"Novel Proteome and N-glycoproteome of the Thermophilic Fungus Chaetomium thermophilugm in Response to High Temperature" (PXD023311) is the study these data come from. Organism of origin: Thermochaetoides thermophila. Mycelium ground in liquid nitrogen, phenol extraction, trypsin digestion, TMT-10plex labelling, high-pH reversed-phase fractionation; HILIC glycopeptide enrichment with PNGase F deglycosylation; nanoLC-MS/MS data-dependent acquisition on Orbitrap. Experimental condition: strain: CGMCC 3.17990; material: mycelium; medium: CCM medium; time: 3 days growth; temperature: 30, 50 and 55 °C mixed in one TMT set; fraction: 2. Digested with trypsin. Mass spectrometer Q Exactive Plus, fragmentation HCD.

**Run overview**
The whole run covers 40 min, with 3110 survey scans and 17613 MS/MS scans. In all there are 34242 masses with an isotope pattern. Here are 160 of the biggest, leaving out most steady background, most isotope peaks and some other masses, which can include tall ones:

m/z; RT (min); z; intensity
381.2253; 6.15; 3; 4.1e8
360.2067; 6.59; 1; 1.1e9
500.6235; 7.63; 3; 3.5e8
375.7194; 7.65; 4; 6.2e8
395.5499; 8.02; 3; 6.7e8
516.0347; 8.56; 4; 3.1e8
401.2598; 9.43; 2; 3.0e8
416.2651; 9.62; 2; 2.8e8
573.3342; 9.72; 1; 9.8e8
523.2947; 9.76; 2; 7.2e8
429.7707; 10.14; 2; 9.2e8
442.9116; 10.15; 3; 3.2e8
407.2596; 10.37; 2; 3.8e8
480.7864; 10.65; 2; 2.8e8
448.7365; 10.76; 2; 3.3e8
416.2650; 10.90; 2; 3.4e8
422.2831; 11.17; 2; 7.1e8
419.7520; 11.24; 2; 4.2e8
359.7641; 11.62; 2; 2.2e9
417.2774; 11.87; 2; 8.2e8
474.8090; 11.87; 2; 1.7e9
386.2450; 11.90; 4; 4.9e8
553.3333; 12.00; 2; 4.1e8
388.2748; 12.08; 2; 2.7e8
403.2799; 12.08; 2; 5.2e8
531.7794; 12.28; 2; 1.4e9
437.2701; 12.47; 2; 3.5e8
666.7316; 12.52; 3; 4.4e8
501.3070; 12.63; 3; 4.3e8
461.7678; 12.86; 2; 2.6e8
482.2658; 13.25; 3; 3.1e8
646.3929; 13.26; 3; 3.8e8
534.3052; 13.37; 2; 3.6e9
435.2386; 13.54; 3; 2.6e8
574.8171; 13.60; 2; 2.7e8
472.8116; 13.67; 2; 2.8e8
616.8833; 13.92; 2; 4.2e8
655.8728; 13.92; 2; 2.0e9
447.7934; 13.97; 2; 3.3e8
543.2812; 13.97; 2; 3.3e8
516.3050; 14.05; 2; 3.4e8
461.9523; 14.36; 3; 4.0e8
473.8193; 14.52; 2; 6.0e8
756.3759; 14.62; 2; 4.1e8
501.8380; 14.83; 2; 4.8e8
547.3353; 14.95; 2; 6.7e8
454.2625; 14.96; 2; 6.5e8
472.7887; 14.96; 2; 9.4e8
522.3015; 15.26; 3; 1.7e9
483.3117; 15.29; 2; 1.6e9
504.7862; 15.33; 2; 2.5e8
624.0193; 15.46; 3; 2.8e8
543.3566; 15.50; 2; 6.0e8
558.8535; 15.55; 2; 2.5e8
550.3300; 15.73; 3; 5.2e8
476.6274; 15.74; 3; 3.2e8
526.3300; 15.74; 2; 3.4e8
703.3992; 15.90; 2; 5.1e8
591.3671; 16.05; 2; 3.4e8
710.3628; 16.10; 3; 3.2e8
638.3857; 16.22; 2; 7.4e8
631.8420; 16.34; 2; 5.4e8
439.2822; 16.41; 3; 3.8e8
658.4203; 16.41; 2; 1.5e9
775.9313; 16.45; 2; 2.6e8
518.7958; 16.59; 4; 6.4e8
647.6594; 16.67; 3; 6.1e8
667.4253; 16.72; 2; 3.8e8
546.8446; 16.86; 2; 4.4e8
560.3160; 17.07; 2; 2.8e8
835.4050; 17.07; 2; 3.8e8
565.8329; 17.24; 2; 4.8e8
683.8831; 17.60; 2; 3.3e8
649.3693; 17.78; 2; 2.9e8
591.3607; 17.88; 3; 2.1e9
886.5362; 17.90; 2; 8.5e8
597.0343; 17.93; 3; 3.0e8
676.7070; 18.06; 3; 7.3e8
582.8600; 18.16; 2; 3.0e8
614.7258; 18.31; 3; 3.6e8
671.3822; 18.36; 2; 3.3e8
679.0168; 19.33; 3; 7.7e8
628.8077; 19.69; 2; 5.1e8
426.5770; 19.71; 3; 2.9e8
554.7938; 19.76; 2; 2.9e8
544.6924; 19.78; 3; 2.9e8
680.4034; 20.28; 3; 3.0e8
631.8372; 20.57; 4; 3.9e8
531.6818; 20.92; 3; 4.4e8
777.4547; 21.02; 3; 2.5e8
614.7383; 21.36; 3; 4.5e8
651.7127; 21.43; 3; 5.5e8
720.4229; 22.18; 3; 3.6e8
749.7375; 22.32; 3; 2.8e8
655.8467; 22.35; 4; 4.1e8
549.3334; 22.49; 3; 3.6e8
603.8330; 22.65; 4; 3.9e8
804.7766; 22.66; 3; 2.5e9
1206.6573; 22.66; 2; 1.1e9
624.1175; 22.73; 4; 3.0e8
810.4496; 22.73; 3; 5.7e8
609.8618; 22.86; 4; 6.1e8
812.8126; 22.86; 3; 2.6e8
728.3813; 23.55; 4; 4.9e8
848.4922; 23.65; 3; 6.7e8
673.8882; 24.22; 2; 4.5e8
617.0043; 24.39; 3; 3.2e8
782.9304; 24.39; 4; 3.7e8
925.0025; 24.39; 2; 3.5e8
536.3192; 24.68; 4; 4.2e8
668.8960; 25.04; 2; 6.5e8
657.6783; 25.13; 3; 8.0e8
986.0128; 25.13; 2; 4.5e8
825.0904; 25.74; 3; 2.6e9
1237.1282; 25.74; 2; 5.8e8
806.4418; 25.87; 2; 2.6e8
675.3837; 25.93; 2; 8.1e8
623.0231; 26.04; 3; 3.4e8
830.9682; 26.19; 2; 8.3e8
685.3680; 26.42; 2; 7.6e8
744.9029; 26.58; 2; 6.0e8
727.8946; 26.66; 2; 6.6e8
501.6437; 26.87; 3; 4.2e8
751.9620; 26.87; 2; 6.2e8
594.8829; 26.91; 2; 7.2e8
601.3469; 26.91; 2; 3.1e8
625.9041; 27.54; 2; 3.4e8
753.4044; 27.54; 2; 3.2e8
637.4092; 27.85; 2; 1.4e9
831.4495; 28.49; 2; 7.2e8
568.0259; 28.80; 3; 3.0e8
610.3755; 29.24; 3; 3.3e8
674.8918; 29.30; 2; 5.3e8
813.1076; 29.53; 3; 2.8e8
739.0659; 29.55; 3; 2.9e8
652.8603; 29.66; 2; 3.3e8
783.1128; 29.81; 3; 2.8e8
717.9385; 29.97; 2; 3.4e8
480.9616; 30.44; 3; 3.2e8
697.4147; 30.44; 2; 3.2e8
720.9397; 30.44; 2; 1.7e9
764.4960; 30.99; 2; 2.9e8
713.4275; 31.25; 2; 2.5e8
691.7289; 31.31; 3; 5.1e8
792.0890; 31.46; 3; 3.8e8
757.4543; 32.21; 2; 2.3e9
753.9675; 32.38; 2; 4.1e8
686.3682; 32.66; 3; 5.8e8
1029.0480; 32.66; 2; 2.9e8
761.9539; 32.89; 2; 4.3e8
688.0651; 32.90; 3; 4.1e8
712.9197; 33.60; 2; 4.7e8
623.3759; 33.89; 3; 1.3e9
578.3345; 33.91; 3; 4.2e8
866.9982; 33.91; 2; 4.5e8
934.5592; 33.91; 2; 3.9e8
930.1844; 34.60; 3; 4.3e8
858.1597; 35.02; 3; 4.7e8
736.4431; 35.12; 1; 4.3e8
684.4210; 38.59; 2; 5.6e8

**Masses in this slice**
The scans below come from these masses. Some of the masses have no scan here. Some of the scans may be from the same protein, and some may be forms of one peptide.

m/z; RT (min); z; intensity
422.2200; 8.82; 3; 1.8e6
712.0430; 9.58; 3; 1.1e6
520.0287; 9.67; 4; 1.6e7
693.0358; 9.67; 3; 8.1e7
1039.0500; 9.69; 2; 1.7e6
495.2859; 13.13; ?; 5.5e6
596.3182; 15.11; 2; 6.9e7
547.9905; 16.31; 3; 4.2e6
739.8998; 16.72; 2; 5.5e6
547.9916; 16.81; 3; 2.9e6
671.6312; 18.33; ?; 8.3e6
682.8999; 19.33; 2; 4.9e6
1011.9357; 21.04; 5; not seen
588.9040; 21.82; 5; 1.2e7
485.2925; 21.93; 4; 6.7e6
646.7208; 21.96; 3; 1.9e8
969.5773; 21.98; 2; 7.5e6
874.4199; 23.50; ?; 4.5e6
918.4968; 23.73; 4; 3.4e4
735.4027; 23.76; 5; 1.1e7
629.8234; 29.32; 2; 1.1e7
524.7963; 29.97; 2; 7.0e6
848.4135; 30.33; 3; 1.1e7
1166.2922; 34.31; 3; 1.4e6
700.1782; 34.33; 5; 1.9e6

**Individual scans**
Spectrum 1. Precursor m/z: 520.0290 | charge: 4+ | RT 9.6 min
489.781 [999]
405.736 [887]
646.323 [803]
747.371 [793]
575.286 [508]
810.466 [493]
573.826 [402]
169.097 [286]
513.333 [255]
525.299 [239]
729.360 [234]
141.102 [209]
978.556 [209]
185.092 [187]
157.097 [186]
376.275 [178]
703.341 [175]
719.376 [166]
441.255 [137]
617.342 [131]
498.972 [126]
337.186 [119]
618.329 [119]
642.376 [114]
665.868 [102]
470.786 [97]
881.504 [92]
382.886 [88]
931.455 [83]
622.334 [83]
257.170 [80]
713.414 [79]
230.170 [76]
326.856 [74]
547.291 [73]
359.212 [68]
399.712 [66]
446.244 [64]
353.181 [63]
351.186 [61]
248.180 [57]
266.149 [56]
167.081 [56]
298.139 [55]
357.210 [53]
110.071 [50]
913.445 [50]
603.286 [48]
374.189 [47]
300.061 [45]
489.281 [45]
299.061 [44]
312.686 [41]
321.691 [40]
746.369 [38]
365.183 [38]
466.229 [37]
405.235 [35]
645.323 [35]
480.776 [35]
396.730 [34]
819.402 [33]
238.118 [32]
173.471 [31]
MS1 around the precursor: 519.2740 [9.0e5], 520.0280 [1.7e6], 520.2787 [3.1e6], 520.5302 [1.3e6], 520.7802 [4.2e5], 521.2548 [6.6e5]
Likeliest peptide: [TMT6plex]-ESEATPSPAPAPAEHK[TMT6plex]
Conf.: very high, 99%
Peak assignments: 110.071: Imm-H; 141.102: int(PA-CO); 157.097: int(PS-CO); 167.081: int(PS-H2O); 169.097: int(PA); 185.092: int(PS); 230.170: cleaved tag; 257.170: y2++; 266.149: int(PAP); 298.139: int(PAE); 312.686: y3-H2O++; 321.691: y3++; 326.856: y7+++; 337.186: int(PAPA); 353.181: int(PSPA); 357.210: y4++; 359.212: b1; 376.275: y1; 382.886: y9+++; 396.730: y5-H2O++; 405.736: y5++; 441.255: y6++; 446.244: b2; 466.229: int(PAPAE); 480.776: y7-H2O++; 489.781: y7++; 513.333: y2; 525.299: y8++; 547.291: a3; 573.826: y9++; 575.286: b3; 603.286: int(PAPAEH); 617.342: y10++; 618.329: a4; 642.376: y3; 646.323: b4; 665.868: y11++; 713.414: y4; 719.376: a5; 729.360: b5-H2O; 747.371: b5; 810.466: y5; 881.504: y6; 913.445: b7-H2O; 931.455: b7; 978.556: y7

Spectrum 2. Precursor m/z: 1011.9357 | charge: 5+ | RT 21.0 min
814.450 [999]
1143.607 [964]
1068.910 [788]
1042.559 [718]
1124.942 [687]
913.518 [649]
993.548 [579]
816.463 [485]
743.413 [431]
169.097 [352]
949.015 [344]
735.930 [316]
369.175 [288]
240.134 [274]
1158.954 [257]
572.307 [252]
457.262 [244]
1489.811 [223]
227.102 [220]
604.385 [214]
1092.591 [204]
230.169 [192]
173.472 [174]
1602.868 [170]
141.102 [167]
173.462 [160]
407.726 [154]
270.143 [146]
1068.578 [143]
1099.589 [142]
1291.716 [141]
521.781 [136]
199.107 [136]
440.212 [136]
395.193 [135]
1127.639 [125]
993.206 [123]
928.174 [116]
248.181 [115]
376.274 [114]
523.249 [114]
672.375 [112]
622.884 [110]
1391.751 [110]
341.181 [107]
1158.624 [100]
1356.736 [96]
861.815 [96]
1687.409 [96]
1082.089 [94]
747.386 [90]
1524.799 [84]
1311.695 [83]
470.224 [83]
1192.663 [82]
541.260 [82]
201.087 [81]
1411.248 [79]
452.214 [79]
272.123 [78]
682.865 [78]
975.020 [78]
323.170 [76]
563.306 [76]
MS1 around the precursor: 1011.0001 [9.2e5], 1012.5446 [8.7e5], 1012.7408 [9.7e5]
Likeliest peptide: [TMT6plex]-LEEAAAVETPAAEATPAPEPVAEAQEK[TMT6plex]PAEEPEAK[TMT6plex]PDVEK[TMT6plex]
Conf.: very high, 99%
Peak assignments: 141.102: int(PA-CO); 169.097: int(PA); 199.107: int(TP); 201.087: int(EA); 227.102: int(PE); 230.169: cleaved tag; 240.134: int(PAA); 270.143: int(TPA); 272.123: int(EAA); 341.181: int(TPAA); 369.175: int(PAAE); 376.274: y1; 395.193: int(PAPE); 440.212: int(PAAEA); 541.260: int(PAAEAT); 604.385: y3; 622.884: y7++; 672.375: b4; 735.930: y9++; 743.413: b5; 814.450: b6; 816.463: y5; 913.518: b7; 928.174: y19+++; 949.015: y13++; 993.548: y21+++; 1042.559: b8; 1068.910: y23+++; 1092.591: y24+++; 1124.942: y25+++; 1127.639: y14++; 1143.607: b9; 1158.624: y26+++; 1158.954: y26+++ isotope; 1291.716: y17++; 1311.695: b11; 1391.751: y19++; 1489.811: y21++; 1602.868: y23++

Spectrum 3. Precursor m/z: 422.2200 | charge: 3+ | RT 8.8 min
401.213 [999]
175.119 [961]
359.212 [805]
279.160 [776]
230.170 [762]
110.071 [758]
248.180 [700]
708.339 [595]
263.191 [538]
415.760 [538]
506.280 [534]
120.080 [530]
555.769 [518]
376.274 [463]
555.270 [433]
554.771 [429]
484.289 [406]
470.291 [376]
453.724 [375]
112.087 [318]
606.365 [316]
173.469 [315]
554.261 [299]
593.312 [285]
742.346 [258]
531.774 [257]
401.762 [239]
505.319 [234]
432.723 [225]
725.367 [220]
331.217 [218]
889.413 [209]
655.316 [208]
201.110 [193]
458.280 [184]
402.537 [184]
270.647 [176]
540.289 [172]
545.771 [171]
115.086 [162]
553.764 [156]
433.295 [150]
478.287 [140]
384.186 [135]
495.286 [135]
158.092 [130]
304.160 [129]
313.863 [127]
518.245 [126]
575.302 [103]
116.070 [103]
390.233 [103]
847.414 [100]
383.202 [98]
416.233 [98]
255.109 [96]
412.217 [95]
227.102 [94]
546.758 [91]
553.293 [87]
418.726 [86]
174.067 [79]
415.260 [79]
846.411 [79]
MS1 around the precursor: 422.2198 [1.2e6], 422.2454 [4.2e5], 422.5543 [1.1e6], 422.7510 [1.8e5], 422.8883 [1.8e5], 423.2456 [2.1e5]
Likeliest peptide: [TMT6plex]-EFSDRPER
Conf.: very high, 99%
Peak assignments: 112.087: Imm-R-NH3; 120.080: Imm-F; 158.092: y1-NH3; 175.119: y1; 201.110: y3++; 227.102: int(PE); 230.170: cleaved tag; 270.647: y4-NH3++; 279.160: y4++; 304.160: y2; 331.217: a1; 359.212: b1; 383.202: y3-H2O; 384.186: y3-NH3; 401.213: y3; 432.723: b5++; 453.724: y7++; 478.287: a2; 506.280: b2; 540.289: y4-NH3; 545.771: b7++; 575.302: b3-H2O; 593.312: b3; 655.316: y5-NH3; 708.339: b4; 742.346: y6-NH3; 847.414: b5-NH3; 889.413: y7-NH3

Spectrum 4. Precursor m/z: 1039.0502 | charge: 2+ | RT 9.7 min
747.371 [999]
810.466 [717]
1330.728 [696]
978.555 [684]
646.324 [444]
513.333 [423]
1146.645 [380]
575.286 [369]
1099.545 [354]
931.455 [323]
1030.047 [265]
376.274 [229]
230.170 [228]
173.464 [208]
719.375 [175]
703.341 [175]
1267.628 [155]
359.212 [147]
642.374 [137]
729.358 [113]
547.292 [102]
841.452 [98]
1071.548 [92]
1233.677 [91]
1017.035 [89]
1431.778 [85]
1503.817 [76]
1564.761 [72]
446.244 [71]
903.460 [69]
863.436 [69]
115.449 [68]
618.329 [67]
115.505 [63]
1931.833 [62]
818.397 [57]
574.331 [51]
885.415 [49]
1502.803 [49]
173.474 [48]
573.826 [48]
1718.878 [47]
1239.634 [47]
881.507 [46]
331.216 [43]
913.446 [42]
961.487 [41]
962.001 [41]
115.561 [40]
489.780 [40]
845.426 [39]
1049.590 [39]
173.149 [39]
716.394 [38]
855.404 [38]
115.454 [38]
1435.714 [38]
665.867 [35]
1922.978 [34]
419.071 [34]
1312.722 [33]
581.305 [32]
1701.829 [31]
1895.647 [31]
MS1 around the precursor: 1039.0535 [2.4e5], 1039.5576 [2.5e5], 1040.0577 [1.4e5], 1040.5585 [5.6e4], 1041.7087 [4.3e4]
The same neutral mass as scan 1, in a different charge state and at about the same time. The peaks in common include that scan's y1, y2, y3, y5, y6, y7, y9++ and y11++.
Likeliest peptide: [TMT6plex]-ESEATPSPAPAPAEHK[TMT6plex]
Conf.: very high, 99%
Peak assignments: 230.170: cleaved tag; 331.216: a1; 359.212: b1; 376.274: y1; 446.244: b2; 513.333: y2; 547.292: a3; 573.826: y9++; 574.331: y9++ isotope; 575.286: b3; 618.329: a4; 642.374: y3; 646.324: b4; 665.867: y11++; 716.394: y12++; 719.375: a5; 729.358: b5-H2O; 747.371: b5; 810.466: y5; 881.507: y6; 903.460: a7; 913.446: b7-H2O; 931.455: b7; 978.555: y7; 1030.047: p-H2O++; 1049.590: y8; 1071.548: a9; 1099.545: b9; 1146.645: y9; 1233.677: y10; 1239.634: a11; 1267.628: b11; 1312.722: y11-H2O; 1330.728: y11; 1431.778: y12; 1435.714: b13; 1502.803: y13; 1503.817: y13 isotope; 1564.761: b14; 1701.829: b15; 1718.878: y15

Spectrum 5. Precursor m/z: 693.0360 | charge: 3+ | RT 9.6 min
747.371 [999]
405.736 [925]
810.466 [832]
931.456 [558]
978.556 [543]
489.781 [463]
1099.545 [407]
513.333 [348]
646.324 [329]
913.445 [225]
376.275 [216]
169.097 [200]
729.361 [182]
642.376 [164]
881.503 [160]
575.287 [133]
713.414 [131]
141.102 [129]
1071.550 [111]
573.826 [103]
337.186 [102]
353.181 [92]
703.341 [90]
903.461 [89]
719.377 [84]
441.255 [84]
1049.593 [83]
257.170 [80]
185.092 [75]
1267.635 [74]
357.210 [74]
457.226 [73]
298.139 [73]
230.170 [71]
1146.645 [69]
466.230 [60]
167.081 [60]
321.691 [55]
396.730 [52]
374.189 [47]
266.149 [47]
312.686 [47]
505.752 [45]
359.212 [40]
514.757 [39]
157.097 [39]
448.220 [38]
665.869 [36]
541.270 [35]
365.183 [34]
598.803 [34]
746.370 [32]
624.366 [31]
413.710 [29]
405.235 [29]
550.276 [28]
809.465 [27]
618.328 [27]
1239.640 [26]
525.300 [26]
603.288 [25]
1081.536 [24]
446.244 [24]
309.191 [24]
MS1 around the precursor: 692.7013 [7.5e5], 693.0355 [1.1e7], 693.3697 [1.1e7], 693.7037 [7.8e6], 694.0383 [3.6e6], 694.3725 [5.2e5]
The same neutral mass as scan 4, at another charge and at about the same time. The peaks in common include that scan's y3, y5, y6, y7, y8, y9, y9++ and y11++.
Likeliest peptide: [TMT6plex]-ESEATPSPAPAPAEHK[TMT6plex]
Conf.: very high, 99%
Peak assignments: 141.102: int(PA-CO); 157.097: int(PS-CO); 167.081: int(PS-H2O); 169.097: int(PA); 185.092: int(PS); 230.170: cleaved tag; 257.170: y2++; 266.149: int(PAP); 298.139: int(PAE); 312.686: y3-H2O++; 321.691: y3++; 337.186: int(PAPA); 353.181: int(PSPA); 357.210: y4++; 359.212: b1; 376.275: y1; 396.730: y5-H2O++; 405.736: y5++; 441.255: y6++; 446.244: b2; 466.230: int(PAPAE); 489.781: y7++; 513.333: y2; 525.300: y8++; 573.826: y9++; 575.287: b3; 603.288: int(PAPAEH); 618.328: a4; 624.366: y3-H2O; 642.376: y3; 646.324: b4; 665.869: y11++; 713.414: y4; 719.377: a5; 729.361: b5-H2O; 747.371: b5; 810.466: y5; 881.503: y6; 903.461: a7; 913.445: b7-H2O; 931.456: b7; 978.556: y7; 1049.593: y8; 1071.550: a9; 1081.536: b9-H2O; 1099.545: b9; 1146.645: y9; 1239.640: a11; 1267.635: b11

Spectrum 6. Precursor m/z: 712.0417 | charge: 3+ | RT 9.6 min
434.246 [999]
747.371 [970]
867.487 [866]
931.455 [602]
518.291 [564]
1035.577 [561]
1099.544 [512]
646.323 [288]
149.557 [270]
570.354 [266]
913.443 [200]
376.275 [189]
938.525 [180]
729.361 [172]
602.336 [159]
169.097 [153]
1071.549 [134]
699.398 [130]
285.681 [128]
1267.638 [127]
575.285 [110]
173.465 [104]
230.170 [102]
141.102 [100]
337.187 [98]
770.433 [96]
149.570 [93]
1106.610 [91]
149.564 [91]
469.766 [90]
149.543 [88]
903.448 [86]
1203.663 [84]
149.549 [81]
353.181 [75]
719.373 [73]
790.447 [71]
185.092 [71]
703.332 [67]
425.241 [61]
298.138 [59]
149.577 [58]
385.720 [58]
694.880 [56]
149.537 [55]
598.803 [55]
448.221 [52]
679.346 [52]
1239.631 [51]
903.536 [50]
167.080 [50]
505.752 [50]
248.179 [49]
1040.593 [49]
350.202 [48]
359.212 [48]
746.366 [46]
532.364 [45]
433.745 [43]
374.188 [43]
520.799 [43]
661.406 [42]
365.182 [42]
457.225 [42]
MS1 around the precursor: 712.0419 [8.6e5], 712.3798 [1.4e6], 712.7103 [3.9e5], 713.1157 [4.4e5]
Against scan 1, this peptide measures about 57.02 Da heavier. Shared peaks include scan 1's b1, b3, b4, b5, b7 and y1. Shifted by that mass, divided by the ion's charge: scan 1's y2 to 570.354, y2++ to 285.681, y3 to 699.398, y3++ to 350.202, y4 to 770.433.
Likeliest peptide: [TMT6plex]-ESEATPSPAPAPAEH[Carbamidomethyl]K[TMT6plex]
Conf.: high, 90%
Peak assignments: 141.102: int(PA-CO); 167.080: int(PS-H2O); 169.097: int(PA); 185.092: int(PS); 230.170: cleaved tag; 285.681: y2++; 298.138: int(PAE); 337.187: int(PAPA); 350.202: y3++; 353.181: int(PSPA); 359.212: b1; 376.275: y1; 385.720: y4++; 425.241: y5-H2O++; 434.246: y5++; 469.766: y6++; 518.291: y7++; 570.354: y2; 575.285: b3; 602.336: y9++; 646.323: b4; 699.398: y3; 719.373: a5; 729.361: b5-H2O; 747.371: b5; 770.433: y4; 867.487: y5; 913.443: b7-H2O; 931.455: b7; 938.525: y6; 1035.577: y7; 1071.549: a9; 1099.544: b9; 1106.610: y8; 1203.663: y9; 1239.631: a11; 1267.638: b11

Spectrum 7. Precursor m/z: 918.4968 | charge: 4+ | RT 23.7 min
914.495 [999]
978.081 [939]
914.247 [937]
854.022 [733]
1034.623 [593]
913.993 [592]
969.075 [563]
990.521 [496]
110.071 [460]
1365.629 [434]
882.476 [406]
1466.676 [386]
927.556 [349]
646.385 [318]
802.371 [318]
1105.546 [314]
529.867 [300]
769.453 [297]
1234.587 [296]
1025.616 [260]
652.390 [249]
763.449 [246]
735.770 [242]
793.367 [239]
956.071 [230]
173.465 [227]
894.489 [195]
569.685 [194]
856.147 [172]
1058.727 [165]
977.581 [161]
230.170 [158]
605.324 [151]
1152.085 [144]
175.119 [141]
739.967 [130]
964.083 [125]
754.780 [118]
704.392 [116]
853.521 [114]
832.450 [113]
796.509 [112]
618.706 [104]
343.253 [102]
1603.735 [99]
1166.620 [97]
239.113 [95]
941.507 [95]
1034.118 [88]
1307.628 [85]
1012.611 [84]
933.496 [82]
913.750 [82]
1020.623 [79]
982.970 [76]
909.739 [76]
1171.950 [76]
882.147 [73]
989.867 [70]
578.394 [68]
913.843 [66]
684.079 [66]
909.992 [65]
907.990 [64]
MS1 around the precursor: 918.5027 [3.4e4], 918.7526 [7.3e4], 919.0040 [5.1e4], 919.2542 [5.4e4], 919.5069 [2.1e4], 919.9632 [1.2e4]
Likeliest peptide: [TMT6plex]-NK[TMT6plex]K[TMT6plex]PPPEIDFTIHTMEDGTQVSTLER
Conf.: very high, 99%
Peak assignments: 110.071: Imm-H; 175.119: y1; 230.170: cleaved tag; 239.113: int(HT); 529.867: b3++; 569.685: b9+++; 578.394: b4++; 605.324: y5; 618.706: b10+++; 652.390: b11+++; 704.392: y6; 735.770: b13+++; 739.967: b7++; 769.453: b14+++; 793.367: y14-H2O++; 796.509: b8++; 802.371: y14++; 832.450: y7; 854.022: b9++; 856.147: b16+++; 894.489: b17+++; 913.993: p-H2O++++; 914.247: p-NH3++++; 914.495: p-NH3++++ isotope; 927.556: b10++; 933.496: y8; 969.075: b11-H2O++; 978.081: b11++; 982.970: y17++; 989.867: b20+++; 990.521: y9; 1025.616: b12-H2O++; 1034.623: b12++; 1058.727: b3; 1105.546: y10; 1234.587: y11; 1365.629: y12; 1466.676: y13; 1603.735: y14

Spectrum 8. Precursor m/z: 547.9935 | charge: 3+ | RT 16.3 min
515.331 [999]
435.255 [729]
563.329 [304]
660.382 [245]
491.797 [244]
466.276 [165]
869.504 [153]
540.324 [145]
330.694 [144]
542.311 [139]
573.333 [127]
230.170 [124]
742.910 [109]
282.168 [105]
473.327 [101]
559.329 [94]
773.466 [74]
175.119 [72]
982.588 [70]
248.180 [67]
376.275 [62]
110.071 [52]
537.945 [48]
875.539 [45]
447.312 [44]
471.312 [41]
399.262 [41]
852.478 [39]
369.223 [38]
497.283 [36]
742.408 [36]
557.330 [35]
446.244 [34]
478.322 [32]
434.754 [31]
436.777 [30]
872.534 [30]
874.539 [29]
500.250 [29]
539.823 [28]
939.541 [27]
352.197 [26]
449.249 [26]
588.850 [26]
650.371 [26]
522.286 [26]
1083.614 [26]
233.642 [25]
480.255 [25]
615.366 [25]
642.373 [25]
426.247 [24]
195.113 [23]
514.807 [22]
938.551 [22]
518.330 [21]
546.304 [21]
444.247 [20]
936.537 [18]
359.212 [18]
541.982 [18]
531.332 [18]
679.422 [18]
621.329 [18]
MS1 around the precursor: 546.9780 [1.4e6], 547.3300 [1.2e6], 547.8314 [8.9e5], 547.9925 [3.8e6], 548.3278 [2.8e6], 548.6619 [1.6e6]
Likeliest peptide: [TMT6plex]-RGPLTDLPPPPPR
Conf.: very high, 99%
Peak assignments: 175.119: y1; 195.113: int(PP); 230.170: cleaved tag; 233.642: y4++; 282.168: y5++; 330.694: y6++; 352.197: y3-NH3; 369.223: y3; 426.247: b6-H2O++; 435.255: b6++; 449.249: y4-NH3; 466.276: y4; 491.797: b7++; 540.324: b8++; 542.311: p-NH3+++; 546.304: y5-NH3; 563.329: y5; 588.850: b9++; 660.382: y6; 773.466: y7; 852.478: b6-NH3; 869.504: b6; 982.588: b7

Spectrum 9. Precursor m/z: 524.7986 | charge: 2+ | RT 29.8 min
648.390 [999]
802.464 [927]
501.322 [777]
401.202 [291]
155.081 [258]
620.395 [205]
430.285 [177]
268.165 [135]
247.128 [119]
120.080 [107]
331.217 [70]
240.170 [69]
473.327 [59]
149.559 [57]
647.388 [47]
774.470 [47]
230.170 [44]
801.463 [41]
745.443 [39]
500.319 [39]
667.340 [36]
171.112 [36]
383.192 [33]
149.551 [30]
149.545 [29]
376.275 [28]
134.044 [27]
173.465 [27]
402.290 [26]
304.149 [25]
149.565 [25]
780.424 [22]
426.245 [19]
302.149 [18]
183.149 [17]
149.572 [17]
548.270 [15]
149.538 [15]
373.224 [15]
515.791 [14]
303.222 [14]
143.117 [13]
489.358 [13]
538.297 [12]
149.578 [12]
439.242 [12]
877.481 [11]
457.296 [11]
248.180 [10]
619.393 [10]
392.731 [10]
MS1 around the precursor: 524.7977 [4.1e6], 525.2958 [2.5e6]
Likeliest peptide: [TMT6plex]-TVAFPGLD
Conf.: very high, 99%
Peak assignments: 120.080: Imm-F; 134.044: y1; 143.117: int(VA-CO); 155.081: int(PG); 171.112: int(VA); 230.170: cleaved tag; 247.128: y2; 268.165: int(PGL); 302.149: int(FPG); 303.222: a1; 304.149: y3; 331.217: b1; 383.192: y4-H2O; 401.202: y4; 402.290: a2; 430.285: b2; 473.327: a3; 501.322: b3; 515.791: p-H2O++; 548.270: y5; 620.395: a4; 648.390: b4; 745.443: b5; 774.470: a6; 802.464: b6

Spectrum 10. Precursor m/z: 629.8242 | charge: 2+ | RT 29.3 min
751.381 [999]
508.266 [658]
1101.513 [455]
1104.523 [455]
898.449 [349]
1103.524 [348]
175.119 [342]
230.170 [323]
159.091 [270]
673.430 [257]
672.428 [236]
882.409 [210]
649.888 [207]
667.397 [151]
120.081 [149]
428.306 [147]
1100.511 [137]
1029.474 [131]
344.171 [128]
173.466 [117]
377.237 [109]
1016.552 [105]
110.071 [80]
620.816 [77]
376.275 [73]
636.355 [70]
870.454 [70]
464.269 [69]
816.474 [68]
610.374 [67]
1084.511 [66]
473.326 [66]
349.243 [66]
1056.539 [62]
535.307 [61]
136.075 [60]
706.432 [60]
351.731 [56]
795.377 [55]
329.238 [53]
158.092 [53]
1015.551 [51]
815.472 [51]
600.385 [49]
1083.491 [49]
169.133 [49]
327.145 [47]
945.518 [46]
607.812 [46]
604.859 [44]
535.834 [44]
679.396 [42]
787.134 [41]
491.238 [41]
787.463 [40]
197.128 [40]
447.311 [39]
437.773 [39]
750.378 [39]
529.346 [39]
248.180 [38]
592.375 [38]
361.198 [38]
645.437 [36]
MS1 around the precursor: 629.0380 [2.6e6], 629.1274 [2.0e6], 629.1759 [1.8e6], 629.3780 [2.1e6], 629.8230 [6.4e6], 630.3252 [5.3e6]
Likeliest peptide: [TMT6plex]-FSATDFWR
Conf.: very high, 99%
Peak assignments: 120.081: Imm-F; 158.092: y1-NH3; 159.091: Imm-W; 175.119: y1; 230.170: cleaved tag; 344.171: y2-NH3; 349.243: a1; 361.198: y2; 377.237: b1; 464.269: b2; 491.238: y3-NH3; 508.266: y3; 535.307: b3; 620.816: p-H2O++; 636.355: b4; 751.381: b5; 795.377: y6; 870.454: a6; 882.409: y7; 898.449: b6
Probably co-isolated: [TMT6plex]-VVPFPVAESQAALVAR, 3+, precursor 628.37. Ions: 428.306: b2; 529.346: y5; 600.385: y6; 672.428: b4; 815.472: y8; 1015.551: y10

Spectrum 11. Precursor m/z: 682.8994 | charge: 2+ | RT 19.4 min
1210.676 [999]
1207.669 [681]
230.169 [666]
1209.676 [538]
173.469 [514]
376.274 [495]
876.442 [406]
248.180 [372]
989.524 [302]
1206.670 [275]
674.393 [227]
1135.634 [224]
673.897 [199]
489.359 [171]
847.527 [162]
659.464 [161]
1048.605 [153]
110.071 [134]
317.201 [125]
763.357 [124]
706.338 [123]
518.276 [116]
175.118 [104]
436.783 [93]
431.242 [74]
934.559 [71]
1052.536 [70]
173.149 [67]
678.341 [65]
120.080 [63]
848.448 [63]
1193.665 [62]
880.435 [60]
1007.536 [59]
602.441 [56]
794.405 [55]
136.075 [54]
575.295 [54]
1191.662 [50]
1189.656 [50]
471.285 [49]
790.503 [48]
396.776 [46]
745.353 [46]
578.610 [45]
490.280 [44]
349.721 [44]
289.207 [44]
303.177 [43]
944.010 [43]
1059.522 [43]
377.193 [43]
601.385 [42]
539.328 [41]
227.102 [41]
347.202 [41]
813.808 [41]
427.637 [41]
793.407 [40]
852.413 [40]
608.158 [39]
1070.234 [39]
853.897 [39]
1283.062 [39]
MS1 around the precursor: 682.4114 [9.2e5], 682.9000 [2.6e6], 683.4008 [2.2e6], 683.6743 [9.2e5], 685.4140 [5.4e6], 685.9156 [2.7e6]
Likeliest peptide: [TMT6plex]-SNSGMGLIK[TMT6plex]
Conf.: very high, 99%
Peak assignments: 230.169: cleaved tag; 289.207: a1; 317.201: b1; 376.274: y1; 431.242: b2; 489.359: y2; 490.280: a3; 518.276: b3; 575.295: b4; 602.441: y3; 659.464: y4; 673.897: p-H2O++; 674.393: p-NH3++; 678.341: a5; 706.338: b5; 745.353: b6-H2O; 763.357: b6; 790.503: y5; 847.527: y6; 848.448: a7; 876.442: b7; 934.559: y7; 989.524: b8; 1048.605: y8

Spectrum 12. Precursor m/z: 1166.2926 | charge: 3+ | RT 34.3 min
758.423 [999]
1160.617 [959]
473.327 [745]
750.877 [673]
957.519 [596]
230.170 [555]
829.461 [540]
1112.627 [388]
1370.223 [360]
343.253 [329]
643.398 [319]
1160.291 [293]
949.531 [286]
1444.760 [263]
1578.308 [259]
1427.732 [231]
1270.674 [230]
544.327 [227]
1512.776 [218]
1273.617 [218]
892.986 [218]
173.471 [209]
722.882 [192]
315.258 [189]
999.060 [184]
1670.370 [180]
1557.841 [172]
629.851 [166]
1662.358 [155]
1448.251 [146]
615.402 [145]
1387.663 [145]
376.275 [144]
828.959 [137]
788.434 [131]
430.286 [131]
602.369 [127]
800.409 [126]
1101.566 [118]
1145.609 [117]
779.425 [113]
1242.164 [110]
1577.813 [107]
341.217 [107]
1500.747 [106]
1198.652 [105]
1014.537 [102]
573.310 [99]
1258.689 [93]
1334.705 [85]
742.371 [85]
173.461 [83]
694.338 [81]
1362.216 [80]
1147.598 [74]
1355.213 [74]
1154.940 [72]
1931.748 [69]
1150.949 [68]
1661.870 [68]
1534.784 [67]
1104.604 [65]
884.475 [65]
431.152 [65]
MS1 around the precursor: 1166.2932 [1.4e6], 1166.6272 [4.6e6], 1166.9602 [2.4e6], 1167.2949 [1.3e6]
Likeliest peptide: [TMT6plex]-ISNVDAQGSGDNIVIQVIGEISNRGEEPK[TMT6plex]
Conf.: very high, 99%
Peak assignments: 230.170: cleaved tag; 315.258: a1; 341.217: int(VIQ); 343.253: b1; 376.275: y1; 430.286: b2; 473.327: y2; 544.327: b3; 573.310: y8++; 602.369: y3; 615.402: a4; 629.851: y9++; 643.398: b4; 722.882: y11++; 758.423: b5; 779.425: y12++; 788.434: y5; 828.959: y13++; 829.461: b6; 884.475: y14-NH3++; 892.986: y14++; 949.531: y15++; 957.519: b7; 999.060: y16++; 1014.537: b8; 1101.566: b9; 1112.627: y18++; 1145.609: y8; 1160.291: p-H2O+++; 1160.617: p-NH3+++; 1198.652: y20++; 1242.164: y21++; 1258.689: y9; 1270.674: y22++; 1273.617: b11; 1334.705: y23++; 1355.213: b24++; 1370.223: y24++; 1387.663: b12; 1427.732: y25++; 1444.760: y11; 1448.251: b26++; 1500.747: b13; 1512.776: b27++; 1557.841: y12; 1577.813: y28++; 1578.308: y28++ isotope

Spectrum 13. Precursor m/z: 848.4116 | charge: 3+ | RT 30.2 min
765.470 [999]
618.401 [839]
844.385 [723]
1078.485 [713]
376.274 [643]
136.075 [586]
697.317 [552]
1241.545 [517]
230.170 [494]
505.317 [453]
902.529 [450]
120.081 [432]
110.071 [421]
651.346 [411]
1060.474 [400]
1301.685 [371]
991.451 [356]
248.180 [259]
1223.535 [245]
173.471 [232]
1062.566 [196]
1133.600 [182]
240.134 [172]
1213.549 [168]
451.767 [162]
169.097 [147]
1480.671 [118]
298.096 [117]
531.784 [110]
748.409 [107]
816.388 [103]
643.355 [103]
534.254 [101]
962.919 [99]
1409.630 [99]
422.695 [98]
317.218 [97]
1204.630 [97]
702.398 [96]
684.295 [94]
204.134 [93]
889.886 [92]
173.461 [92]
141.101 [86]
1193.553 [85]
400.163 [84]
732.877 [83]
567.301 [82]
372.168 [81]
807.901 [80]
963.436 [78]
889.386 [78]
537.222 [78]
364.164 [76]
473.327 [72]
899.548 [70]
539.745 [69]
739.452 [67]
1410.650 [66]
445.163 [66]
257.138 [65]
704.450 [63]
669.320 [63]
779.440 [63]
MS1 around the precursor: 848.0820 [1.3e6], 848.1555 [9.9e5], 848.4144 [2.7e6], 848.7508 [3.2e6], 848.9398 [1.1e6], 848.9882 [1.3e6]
Likeliest peptide: [TMT6plex]-GC[Carbamidomethyl]SYFFSYPAAC[Carbamidomethyl]HFLEK[TMT6plex] as its M+1 isotope
Conf.: very high, 99%
Peak assignments: 110.071: Imm-H; 120.081: Imm-F; 136.075: Imm-Y; 141.101: int(PA-CO); 169.097: int(PA); 230.170: cleaved tag; 240.134: int(PAA); 298.096: int(C[Carbamidomethyl]H); 376.274: y1; 400.163: int(PAAC[Carbamidomethyl]); 445.163: int(C[Carbamidomethyl]HF); 451.767: y5++; 505.317: y2; 531.784: y6++; 534.254: b3; 537.222: int(PAAC[Carbamidomethyl]H); 567.301: y7++; 618.401: y3; 651.346: y9++; 669.320: a4; 684.295: int(PAAC[Carbamidomethyl]HF); 697.317: b4; 732.877: y10++; 765.470: y4; 816.388: a5; 844.385: b5; 889.386: b13++; 889.886: b13++ isotope; 902.529: y5; 962.919: b14++; 991.451: b6; 1060.474: b7-H2O; 1062.566: y6; 1078.485: b7; 1133.600: y7; 1204.630: y8; 1213.549: a8; 1223.535: b8-H2O; 1241.545: b8; 1301.685: y9; 1409.630: b10; 1480.671: b11

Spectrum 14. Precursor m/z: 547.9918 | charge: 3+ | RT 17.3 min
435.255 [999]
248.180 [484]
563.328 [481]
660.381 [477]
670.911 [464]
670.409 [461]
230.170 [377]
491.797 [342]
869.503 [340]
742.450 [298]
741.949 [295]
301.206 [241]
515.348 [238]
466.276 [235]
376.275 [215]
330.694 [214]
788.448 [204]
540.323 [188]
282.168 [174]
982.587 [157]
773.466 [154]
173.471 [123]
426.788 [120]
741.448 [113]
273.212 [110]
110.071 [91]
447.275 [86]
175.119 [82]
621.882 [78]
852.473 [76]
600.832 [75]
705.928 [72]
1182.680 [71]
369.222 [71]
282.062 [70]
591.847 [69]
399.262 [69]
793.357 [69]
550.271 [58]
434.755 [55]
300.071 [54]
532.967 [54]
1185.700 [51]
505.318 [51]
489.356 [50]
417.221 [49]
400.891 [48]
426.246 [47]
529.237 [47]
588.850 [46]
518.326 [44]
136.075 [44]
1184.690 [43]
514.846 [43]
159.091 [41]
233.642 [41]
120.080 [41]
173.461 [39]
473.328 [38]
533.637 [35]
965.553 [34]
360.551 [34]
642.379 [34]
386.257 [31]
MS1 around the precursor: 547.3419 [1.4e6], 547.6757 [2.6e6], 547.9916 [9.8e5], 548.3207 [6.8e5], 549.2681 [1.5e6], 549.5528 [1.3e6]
The same precursor as scan 8. Recurring here: that scan's y3, y4, y4++, y5, y5++, y6, y6++ and y7.
Likeliest peptide: [TMT6plex]-RGPLTDLPPPPPR
Conf.: very high, 99%
Peak assignments: 175.119: y1; 230.170: cleaved tag; 233.642: y4++; 282.168: y5++; 330.694: y6++; 369.222: y3; 426.246: b6-H2O++; 435.255: b6++; 466.276: y4; 491.797: b7++; 540.323: b8++; 563.328: y5; 588.850: b9++; 660.381: y6; 773.466: y7; 852.473: b6-NH3; 869.503: b6; 965.553: b7-NH3; 982.587: b7

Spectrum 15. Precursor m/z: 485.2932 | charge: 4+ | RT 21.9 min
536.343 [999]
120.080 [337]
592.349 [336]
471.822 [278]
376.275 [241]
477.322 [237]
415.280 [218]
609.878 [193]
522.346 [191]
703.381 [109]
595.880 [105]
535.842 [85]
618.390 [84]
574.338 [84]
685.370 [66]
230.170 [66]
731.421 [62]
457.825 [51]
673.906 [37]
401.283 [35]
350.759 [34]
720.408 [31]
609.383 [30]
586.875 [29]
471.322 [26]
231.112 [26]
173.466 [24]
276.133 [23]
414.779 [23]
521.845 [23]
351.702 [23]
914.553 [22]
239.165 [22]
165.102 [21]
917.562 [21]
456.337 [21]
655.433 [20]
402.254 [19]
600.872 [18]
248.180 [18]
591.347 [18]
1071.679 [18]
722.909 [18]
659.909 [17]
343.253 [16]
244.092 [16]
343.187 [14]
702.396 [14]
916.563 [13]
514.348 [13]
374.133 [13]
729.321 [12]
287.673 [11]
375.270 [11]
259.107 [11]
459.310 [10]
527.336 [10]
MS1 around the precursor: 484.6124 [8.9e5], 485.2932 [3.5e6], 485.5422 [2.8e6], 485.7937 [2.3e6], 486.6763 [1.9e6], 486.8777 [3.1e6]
Likeliest peptide: [TMT6plex]-IK[TMT6plex]ELEFQDTK[TMT6plex]
Conf.: very high, 99%
Peak assignments: 120.080: Imm-F; 230.170: cleaved tag; 239.165: y2++; 244.092: int(QD); 276.133: int(FQ); 287.673: y3-H2O++; 343.253: b1; 350.759: b2++; 351.702: y4-H2O++; 376.275: y1; 415.280: b3++; 459.310: y2-H2O; 471.822: b4++; 477.322: y2; 527.336: b5-H2O++; 536.343: b5++; 574.338: y3-H2O; 592.349: y3; 600.872: b6-H2O++; 609.878: b6++; 673.906: b7++; 702.396: y4-H2O; 703.381: y4-NH3; 720.408: y4; 722.909: b8-NH3++; 731.421: b8++; 1071.679: b5

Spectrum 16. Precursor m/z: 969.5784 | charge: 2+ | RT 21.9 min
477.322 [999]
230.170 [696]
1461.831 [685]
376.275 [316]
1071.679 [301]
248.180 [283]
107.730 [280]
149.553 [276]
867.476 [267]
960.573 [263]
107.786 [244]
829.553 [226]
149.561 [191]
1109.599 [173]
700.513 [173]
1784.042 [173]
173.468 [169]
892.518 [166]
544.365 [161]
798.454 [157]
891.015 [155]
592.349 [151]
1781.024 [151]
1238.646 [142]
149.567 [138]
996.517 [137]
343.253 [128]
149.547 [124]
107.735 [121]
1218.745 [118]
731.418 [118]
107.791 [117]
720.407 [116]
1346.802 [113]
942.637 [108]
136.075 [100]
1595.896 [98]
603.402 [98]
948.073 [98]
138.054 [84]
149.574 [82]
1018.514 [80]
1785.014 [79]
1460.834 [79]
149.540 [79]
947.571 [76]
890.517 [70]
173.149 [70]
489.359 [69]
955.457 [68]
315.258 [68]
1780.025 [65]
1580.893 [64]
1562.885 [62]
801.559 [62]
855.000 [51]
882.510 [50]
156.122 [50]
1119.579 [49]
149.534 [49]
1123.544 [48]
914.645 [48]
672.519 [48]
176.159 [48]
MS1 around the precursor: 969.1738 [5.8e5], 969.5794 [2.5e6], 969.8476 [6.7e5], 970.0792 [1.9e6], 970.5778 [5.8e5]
Same neutral mass as scan 15, in a different charge state and at about the same time. Recurring here: scan 15's b1, b5, b8++, y1, y2, y3 and y4.
Likeliest peptide: [TMT6plex]-IK[TMT6plex]ELEFQDTK[TMT6plex]
Conf.: very high, 99%
Peak assignments: 230.170: cleaved tag; 315.258: a1; 343.253: b1; 376.275: y1; 477.322: y2; 592.349: y3; 672.519: a2; 700.513: b2; 720.407: y4; 731.418: b8++; 798.454: y9++; 801.559: a3; 829.553: b3; 867.476: y5; 914.645: a4; 942.637: b4; 960.573: p-H2O++; 996.517: y6; 1071.679: b5; 1109.599: y7; 1218.745: b6; 1238.646: y8; 1346.802: b7; 1461.831: b8; 1562.885: b9; 1595.896: y9

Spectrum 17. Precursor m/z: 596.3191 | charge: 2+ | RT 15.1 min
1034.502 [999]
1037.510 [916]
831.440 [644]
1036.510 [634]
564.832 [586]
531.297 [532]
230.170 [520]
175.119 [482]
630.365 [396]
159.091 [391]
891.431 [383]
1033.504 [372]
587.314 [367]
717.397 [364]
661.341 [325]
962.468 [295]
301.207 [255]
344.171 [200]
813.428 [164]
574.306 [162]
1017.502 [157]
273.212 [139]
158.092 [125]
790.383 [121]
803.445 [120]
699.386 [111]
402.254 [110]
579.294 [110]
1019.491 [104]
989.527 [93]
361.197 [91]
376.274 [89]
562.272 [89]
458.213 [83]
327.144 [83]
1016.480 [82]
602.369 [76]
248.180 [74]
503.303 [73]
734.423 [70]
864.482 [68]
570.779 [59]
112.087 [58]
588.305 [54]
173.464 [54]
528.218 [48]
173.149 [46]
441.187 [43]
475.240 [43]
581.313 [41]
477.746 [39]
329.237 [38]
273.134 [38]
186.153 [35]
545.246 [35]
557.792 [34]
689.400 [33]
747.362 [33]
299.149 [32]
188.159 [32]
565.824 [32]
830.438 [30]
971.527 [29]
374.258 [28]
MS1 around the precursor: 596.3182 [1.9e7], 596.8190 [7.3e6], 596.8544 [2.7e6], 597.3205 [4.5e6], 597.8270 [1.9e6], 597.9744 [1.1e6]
Likeliest peptide: [TMT6plex]-ATEVSNWR
Conf.: very high, 99%
Peak assignments: 112.087: Imm-R-NH3; 158.092: y1-NH3; 159.091: Imm-W; 175.119: y1; 230.170: cleaved tag; 273.212: a1; 301.207: b1; 344.171: y2-NH3; 361.197: y2; 374.258: a2; 402.254: b2; 458.213: y3-NH3; 475.240: y3; 503.303: a3; 531.297: b3; 545.246: y4-NH3; 562.272: y4; 587.314: p-H2O++; 602.369: a4; 630.365: b4; 661.341: y5; 689.400: a5; 699.386: b5-H2O; 717.397: b5; 790.383: y6; 803.445: a6; 813.428: b6-H2O; 831.440: b6; 891.431: y7

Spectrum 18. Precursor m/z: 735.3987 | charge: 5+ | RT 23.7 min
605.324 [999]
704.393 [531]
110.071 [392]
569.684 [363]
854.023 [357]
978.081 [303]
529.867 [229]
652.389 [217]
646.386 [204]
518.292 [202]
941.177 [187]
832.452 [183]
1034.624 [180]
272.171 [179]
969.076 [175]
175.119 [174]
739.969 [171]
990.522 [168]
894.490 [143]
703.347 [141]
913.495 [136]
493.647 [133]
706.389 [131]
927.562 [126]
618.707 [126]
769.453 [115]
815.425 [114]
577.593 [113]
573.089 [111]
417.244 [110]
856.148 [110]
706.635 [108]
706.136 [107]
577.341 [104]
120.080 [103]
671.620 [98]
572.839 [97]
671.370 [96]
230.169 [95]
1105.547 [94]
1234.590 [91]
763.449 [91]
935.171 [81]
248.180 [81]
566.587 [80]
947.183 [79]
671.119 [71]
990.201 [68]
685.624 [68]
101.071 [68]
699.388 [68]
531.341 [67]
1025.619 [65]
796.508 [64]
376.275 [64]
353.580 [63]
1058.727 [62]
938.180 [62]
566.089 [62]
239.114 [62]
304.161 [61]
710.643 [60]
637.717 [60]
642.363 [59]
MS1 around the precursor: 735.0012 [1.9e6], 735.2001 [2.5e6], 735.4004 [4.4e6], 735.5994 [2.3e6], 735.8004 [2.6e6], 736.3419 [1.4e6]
Likeliest peptide: [TMT6plex]-NK[TMT6plex]K[TMT6plex]PPPEIDFTIHTMEDGTQVSTLER as its M+2 isotope
Conf.: very high, 99%
Peak assignments: 101.071: Imm-Q; 110.071: Imm-H; 120.080: Imm-F; 175.119: y1; 230.169: cleaved tag; 239.114: int(HT); 304.161: y2; 353.580: b3+++; 417.244: y3; 493.647: b7+++; 518.292: y4; 529.867: b3++; 531.341: b8+++; 569.684: b9+++; 605.324: y5; 618.707: b10+++; 652.389: b11+++; 704.393: y6; 739.969: b7++; 769.453: b14+++; 796.508: b8++; 815.425: y7-NH3; 832.452: y7; 854.023: b9++; 856.148: b16+++; 894.490: b17+++; 913.495: b18+++; 927.562: b10++; 947.183: b19+++; 969.076: b11-H2O++; 978.081: b11++; 990.522: y9; 1025.619: b12-H2O++; 1034.624: b12++; 1058.727: b3; 1105.547: y10; 1234.590: y11

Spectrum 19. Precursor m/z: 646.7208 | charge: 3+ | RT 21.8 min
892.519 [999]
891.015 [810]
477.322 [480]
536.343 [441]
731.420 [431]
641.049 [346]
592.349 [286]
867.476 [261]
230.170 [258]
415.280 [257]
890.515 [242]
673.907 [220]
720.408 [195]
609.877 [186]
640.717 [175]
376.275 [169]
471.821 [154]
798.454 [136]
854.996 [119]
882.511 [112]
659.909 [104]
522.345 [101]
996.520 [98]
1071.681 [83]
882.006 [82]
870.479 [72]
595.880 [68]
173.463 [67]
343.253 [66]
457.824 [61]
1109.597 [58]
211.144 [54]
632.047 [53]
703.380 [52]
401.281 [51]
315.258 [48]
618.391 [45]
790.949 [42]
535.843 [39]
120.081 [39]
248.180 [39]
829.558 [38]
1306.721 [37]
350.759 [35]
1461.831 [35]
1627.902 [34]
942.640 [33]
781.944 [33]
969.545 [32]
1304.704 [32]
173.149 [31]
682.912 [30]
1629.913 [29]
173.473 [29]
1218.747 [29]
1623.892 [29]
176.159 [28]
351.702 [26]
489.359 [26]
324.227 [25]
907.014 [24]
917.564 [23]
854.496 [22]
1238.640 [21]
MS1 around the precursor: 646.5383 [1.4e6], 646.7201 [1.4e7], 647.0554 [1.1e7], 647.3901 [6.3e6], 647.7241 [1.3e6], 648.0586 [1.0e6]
The same neutral mass as scan 16, at another charge and at about the same time. Shared peaks include scan 16's y2, y3, y4, y5, y6, y7, y8 and y9++.
Likeliest peptide: [TMT6plex]-IK[TMT6plex]ELEFQDTK[TMT6plex]
Conf.: very high, 99%
Peak assignments: 120.081: Imm-F; 230.170: cleaved tag; 315.258: a1; 343.253: b1; 350.759: b2++; 351.702: y4-H2O++; 376.275: y1; 415.280: b3++; 471.821: b4++; 477.322: y2; 536.343: b5++; 592.349: y3; 609.877: b6++; 640.717: p-H2O+++; 641.049: p-NH3+++; 673.907: b7++; 703.380: y4-NH3; 720.408: y4; 731.420: b8++; 781.944: b9++; 798.454: y9++; 829.558: b3; 867.476: y5; 942.640: b4; 996.520: y6; 1071.681: b5; 1109.597: y7; 1218.747: b6; 1238.640: y8; 1461.831: b8

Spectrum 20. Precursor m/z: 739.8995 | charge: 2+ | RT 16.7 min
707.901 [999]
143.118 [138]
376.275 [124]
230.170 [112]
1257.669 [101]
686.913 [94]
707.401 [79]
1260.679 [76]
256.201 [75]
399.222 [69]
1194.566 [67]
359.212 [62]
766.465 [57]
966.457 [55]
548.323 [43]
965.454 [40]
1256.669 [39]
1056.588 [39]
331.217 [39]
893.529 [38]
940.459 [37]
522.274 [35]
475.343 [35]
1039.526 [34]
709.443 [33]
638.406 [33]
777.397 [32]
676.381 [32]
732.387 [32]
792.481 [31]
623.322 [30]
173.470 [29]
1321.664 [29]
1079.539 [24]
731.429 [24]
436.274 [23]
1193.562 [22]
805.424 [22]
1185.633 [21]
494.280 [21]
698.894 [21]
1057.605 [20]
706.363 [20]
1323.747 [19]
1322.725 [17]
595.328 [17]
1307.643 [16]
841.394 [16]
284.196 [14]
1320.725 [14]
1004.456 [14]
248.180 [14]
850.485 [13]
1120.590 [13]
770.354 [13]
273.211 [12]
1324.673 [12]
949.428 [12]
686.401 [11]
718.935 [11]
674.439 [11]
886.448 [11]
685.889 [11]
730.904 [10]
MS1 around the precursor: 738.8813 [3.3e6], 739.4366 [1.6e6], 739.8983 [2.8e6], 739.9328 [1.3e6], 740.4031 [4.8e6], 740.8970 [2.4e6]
Likeliest peptide: [TMT6plex]-EYTM[Oxidation]AYVK[TMT6plex]
Conf.: very high, 99%
Peak assignments: 230.170: cleaved tag; 331.217: a1; 359.212: b1; 376.275: y1; 475.343: y2; 494.280: a2; 522.274: b2; 595.328: a3; 623.322: b3; 638.406: y3; 706.363: b4-CH4SO; 707.901: p-CH4SO++; 709.443: y4; 770.354: b4; 777.397: b5-CH4SO; 792.481: y5-CH4SO; 841.394: b5; 893.529: y6-CH4SO; 940.459: b6-CH4SO; 1004.456: b6; 1039.526: b7-CH4SO; 1056.588: y7-CH4SO; 1120.590: y7

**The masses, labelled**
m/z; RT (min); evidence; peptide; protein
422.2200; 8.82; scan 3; [TMT6plex]-EFSDRPER; Translation initiation factor 4B-like protein (G0S6U9)
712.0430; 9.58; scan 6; [TMT6plex]-ESEATPSPAPAPAEH[Carbamidomethyl]K[TMT6plex]; Translation initiation factor 4B-like protein (G0S6U9)
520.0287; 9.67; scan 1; [TMT6plex]-ESEATPSPAPAPAEHK[TMT6plex]; Translation initiation factor 4B-like protein (G0S6U9)
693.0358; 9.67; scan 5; [TMT6plex]-ESEATPSPAPAPAEHK[TMT6plex]; Translation initiation factor 4B-like protein (G0S6U9)
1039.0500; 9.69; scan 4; [TMT6plex]-ESEATPSPAPAPAEHK[TMT6plex]; Translation initiation factor 4B-like protein (G0S6U9)
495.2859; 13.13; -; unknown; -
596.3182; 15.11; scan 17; [TMT6plex]-ATEVSNWR; Translation initiation factor 4B-like protein (G0S6U9)
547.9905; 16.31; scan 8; [TMT6plex]-RGPLTDLPPPPPR; Translation initiation factor 4B-like protein (G0S6U9)
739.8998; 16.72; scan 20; [TMT6plex]-EYTM[Oxidation]AYVK[TMT6plex]; Uncharacterized protein (G0S697)
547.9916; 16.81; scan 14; [TMT6plex]-RGPLTDLPPPPPR; Translation initiation factor 4B-like protein (G0S6U9)
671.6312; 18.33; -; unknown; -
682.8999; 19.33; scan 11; [TMT6plex]-SNSGMGLIK[TMT6plex]; WD repeat-containing protein JIP5 (G0SAW3)
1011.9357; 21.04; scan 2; [TMT6plex]-LEEAAAVETPAAEATPAPEPVAEAQEK[TMT6plex]PAEEPEAK[TMT6plex]PDVEK[TMT6plex]; Uncharacterized protein (G0S697)
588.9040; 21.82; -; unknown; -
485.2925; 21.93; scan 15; [TMT6plex]-IK[TMT6plex]ELEFQDTK[TMT6plex]; Uncharacterized protein (G0S697)
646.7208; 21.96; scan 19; [TMT6plex]-IK[TMT6plex]ELEFQDTK[TMT6plex]; Uncharacterized protein (G0S697)
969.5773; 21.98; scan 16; [TMT6plex]-IK[TMT6plex]ELEFQDTK[TMT6plex]; Uncharacterized protein (G0S697)
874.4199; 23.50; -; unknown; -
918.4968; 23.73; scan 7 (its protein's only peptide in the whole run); [TMT6plex]-NK[TMT6plex]K[TMT6plex]PPPEIDFTIHTMEDGTQVSTLER; Serine/threonine-protein phosphatase (G0SGT5) (rests on one peptide)
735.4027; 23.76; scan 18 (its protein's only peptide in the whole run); [TMT6plex]-NK[TMT6plex]K[TMT6plex]PPPEIDFTIHTMEDGTQVSTLER as its M+2 isotope; Serine/threonine-protein phosphatase (G0SGT5) (rests on one peptide)
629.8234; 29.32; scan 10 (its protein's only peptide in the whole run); [TMT6plex]-FSATDFWR; Coenzyme A synthetase-like protein (G0SEG5) (rests on one peptide)
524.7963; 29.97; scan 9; [TMT6plex]-TVAFPGLD; WD repeat-containing protein JIP5 (G0SAW3)
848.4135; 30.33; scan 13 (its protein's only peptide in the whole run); [TMT6plex]-GC[Carbamidomethyl]SYFFSYPAAC[Carbamidomethyl]HFLEK[TMT6plex] as its M+1 isotope; Serine/threonine-protein phosphatase (G0SGT5) (rests on one peptide)
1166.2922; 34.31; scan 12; [TMT6plex]-ISNVDAQGSGDNIVIQVIGEISNRGEEPK[TMT6plex]; Uncharacterized protein (G0S697)
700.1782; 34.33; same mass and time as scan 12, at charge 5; [TMT6plex]-ISNVDAQGSGDNIVIQVIGEISNRGEEPK[TMT6plex]; Uncharacterized protein (G0S697)

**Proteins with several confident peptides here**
- Scans 1, 3, 4, 5, 6, 8, 14 and 17: 4 peptides of Translation initiation factor 4B-like protein (CTHT_0026950, G0S6U9, Chaetomium thermophilum). These scans cover residues 172-184, 255-262, 410-425 and 441-448 of its 526 residues.
- Scans 2, 12, 15, 16, 19 and 20: 4 peptides of Uncharacterized protein (CTHT_0025970, G0S697, Chaetomium thermophilum). These scans cover residues 93-102, 105-133, 217-256 and 398-405 of its 530 residues.
- Scans 7, 13 and 18: 2 peptides of Serine/threonine-protein phosphatase (CTHT_0067500, G0SGT5, Chaetomium thermophilum). These scans cover residues 29-54 and 296-312 of its 562 residues.
- Scans 9 and 11: 2 peptides of WD repeat-containing protein JIP5 (CTHT_0048010, G0SAW3, Chaetomium thermophilum). These scans cover residues 51-59 and 406-413 of its 413 residues.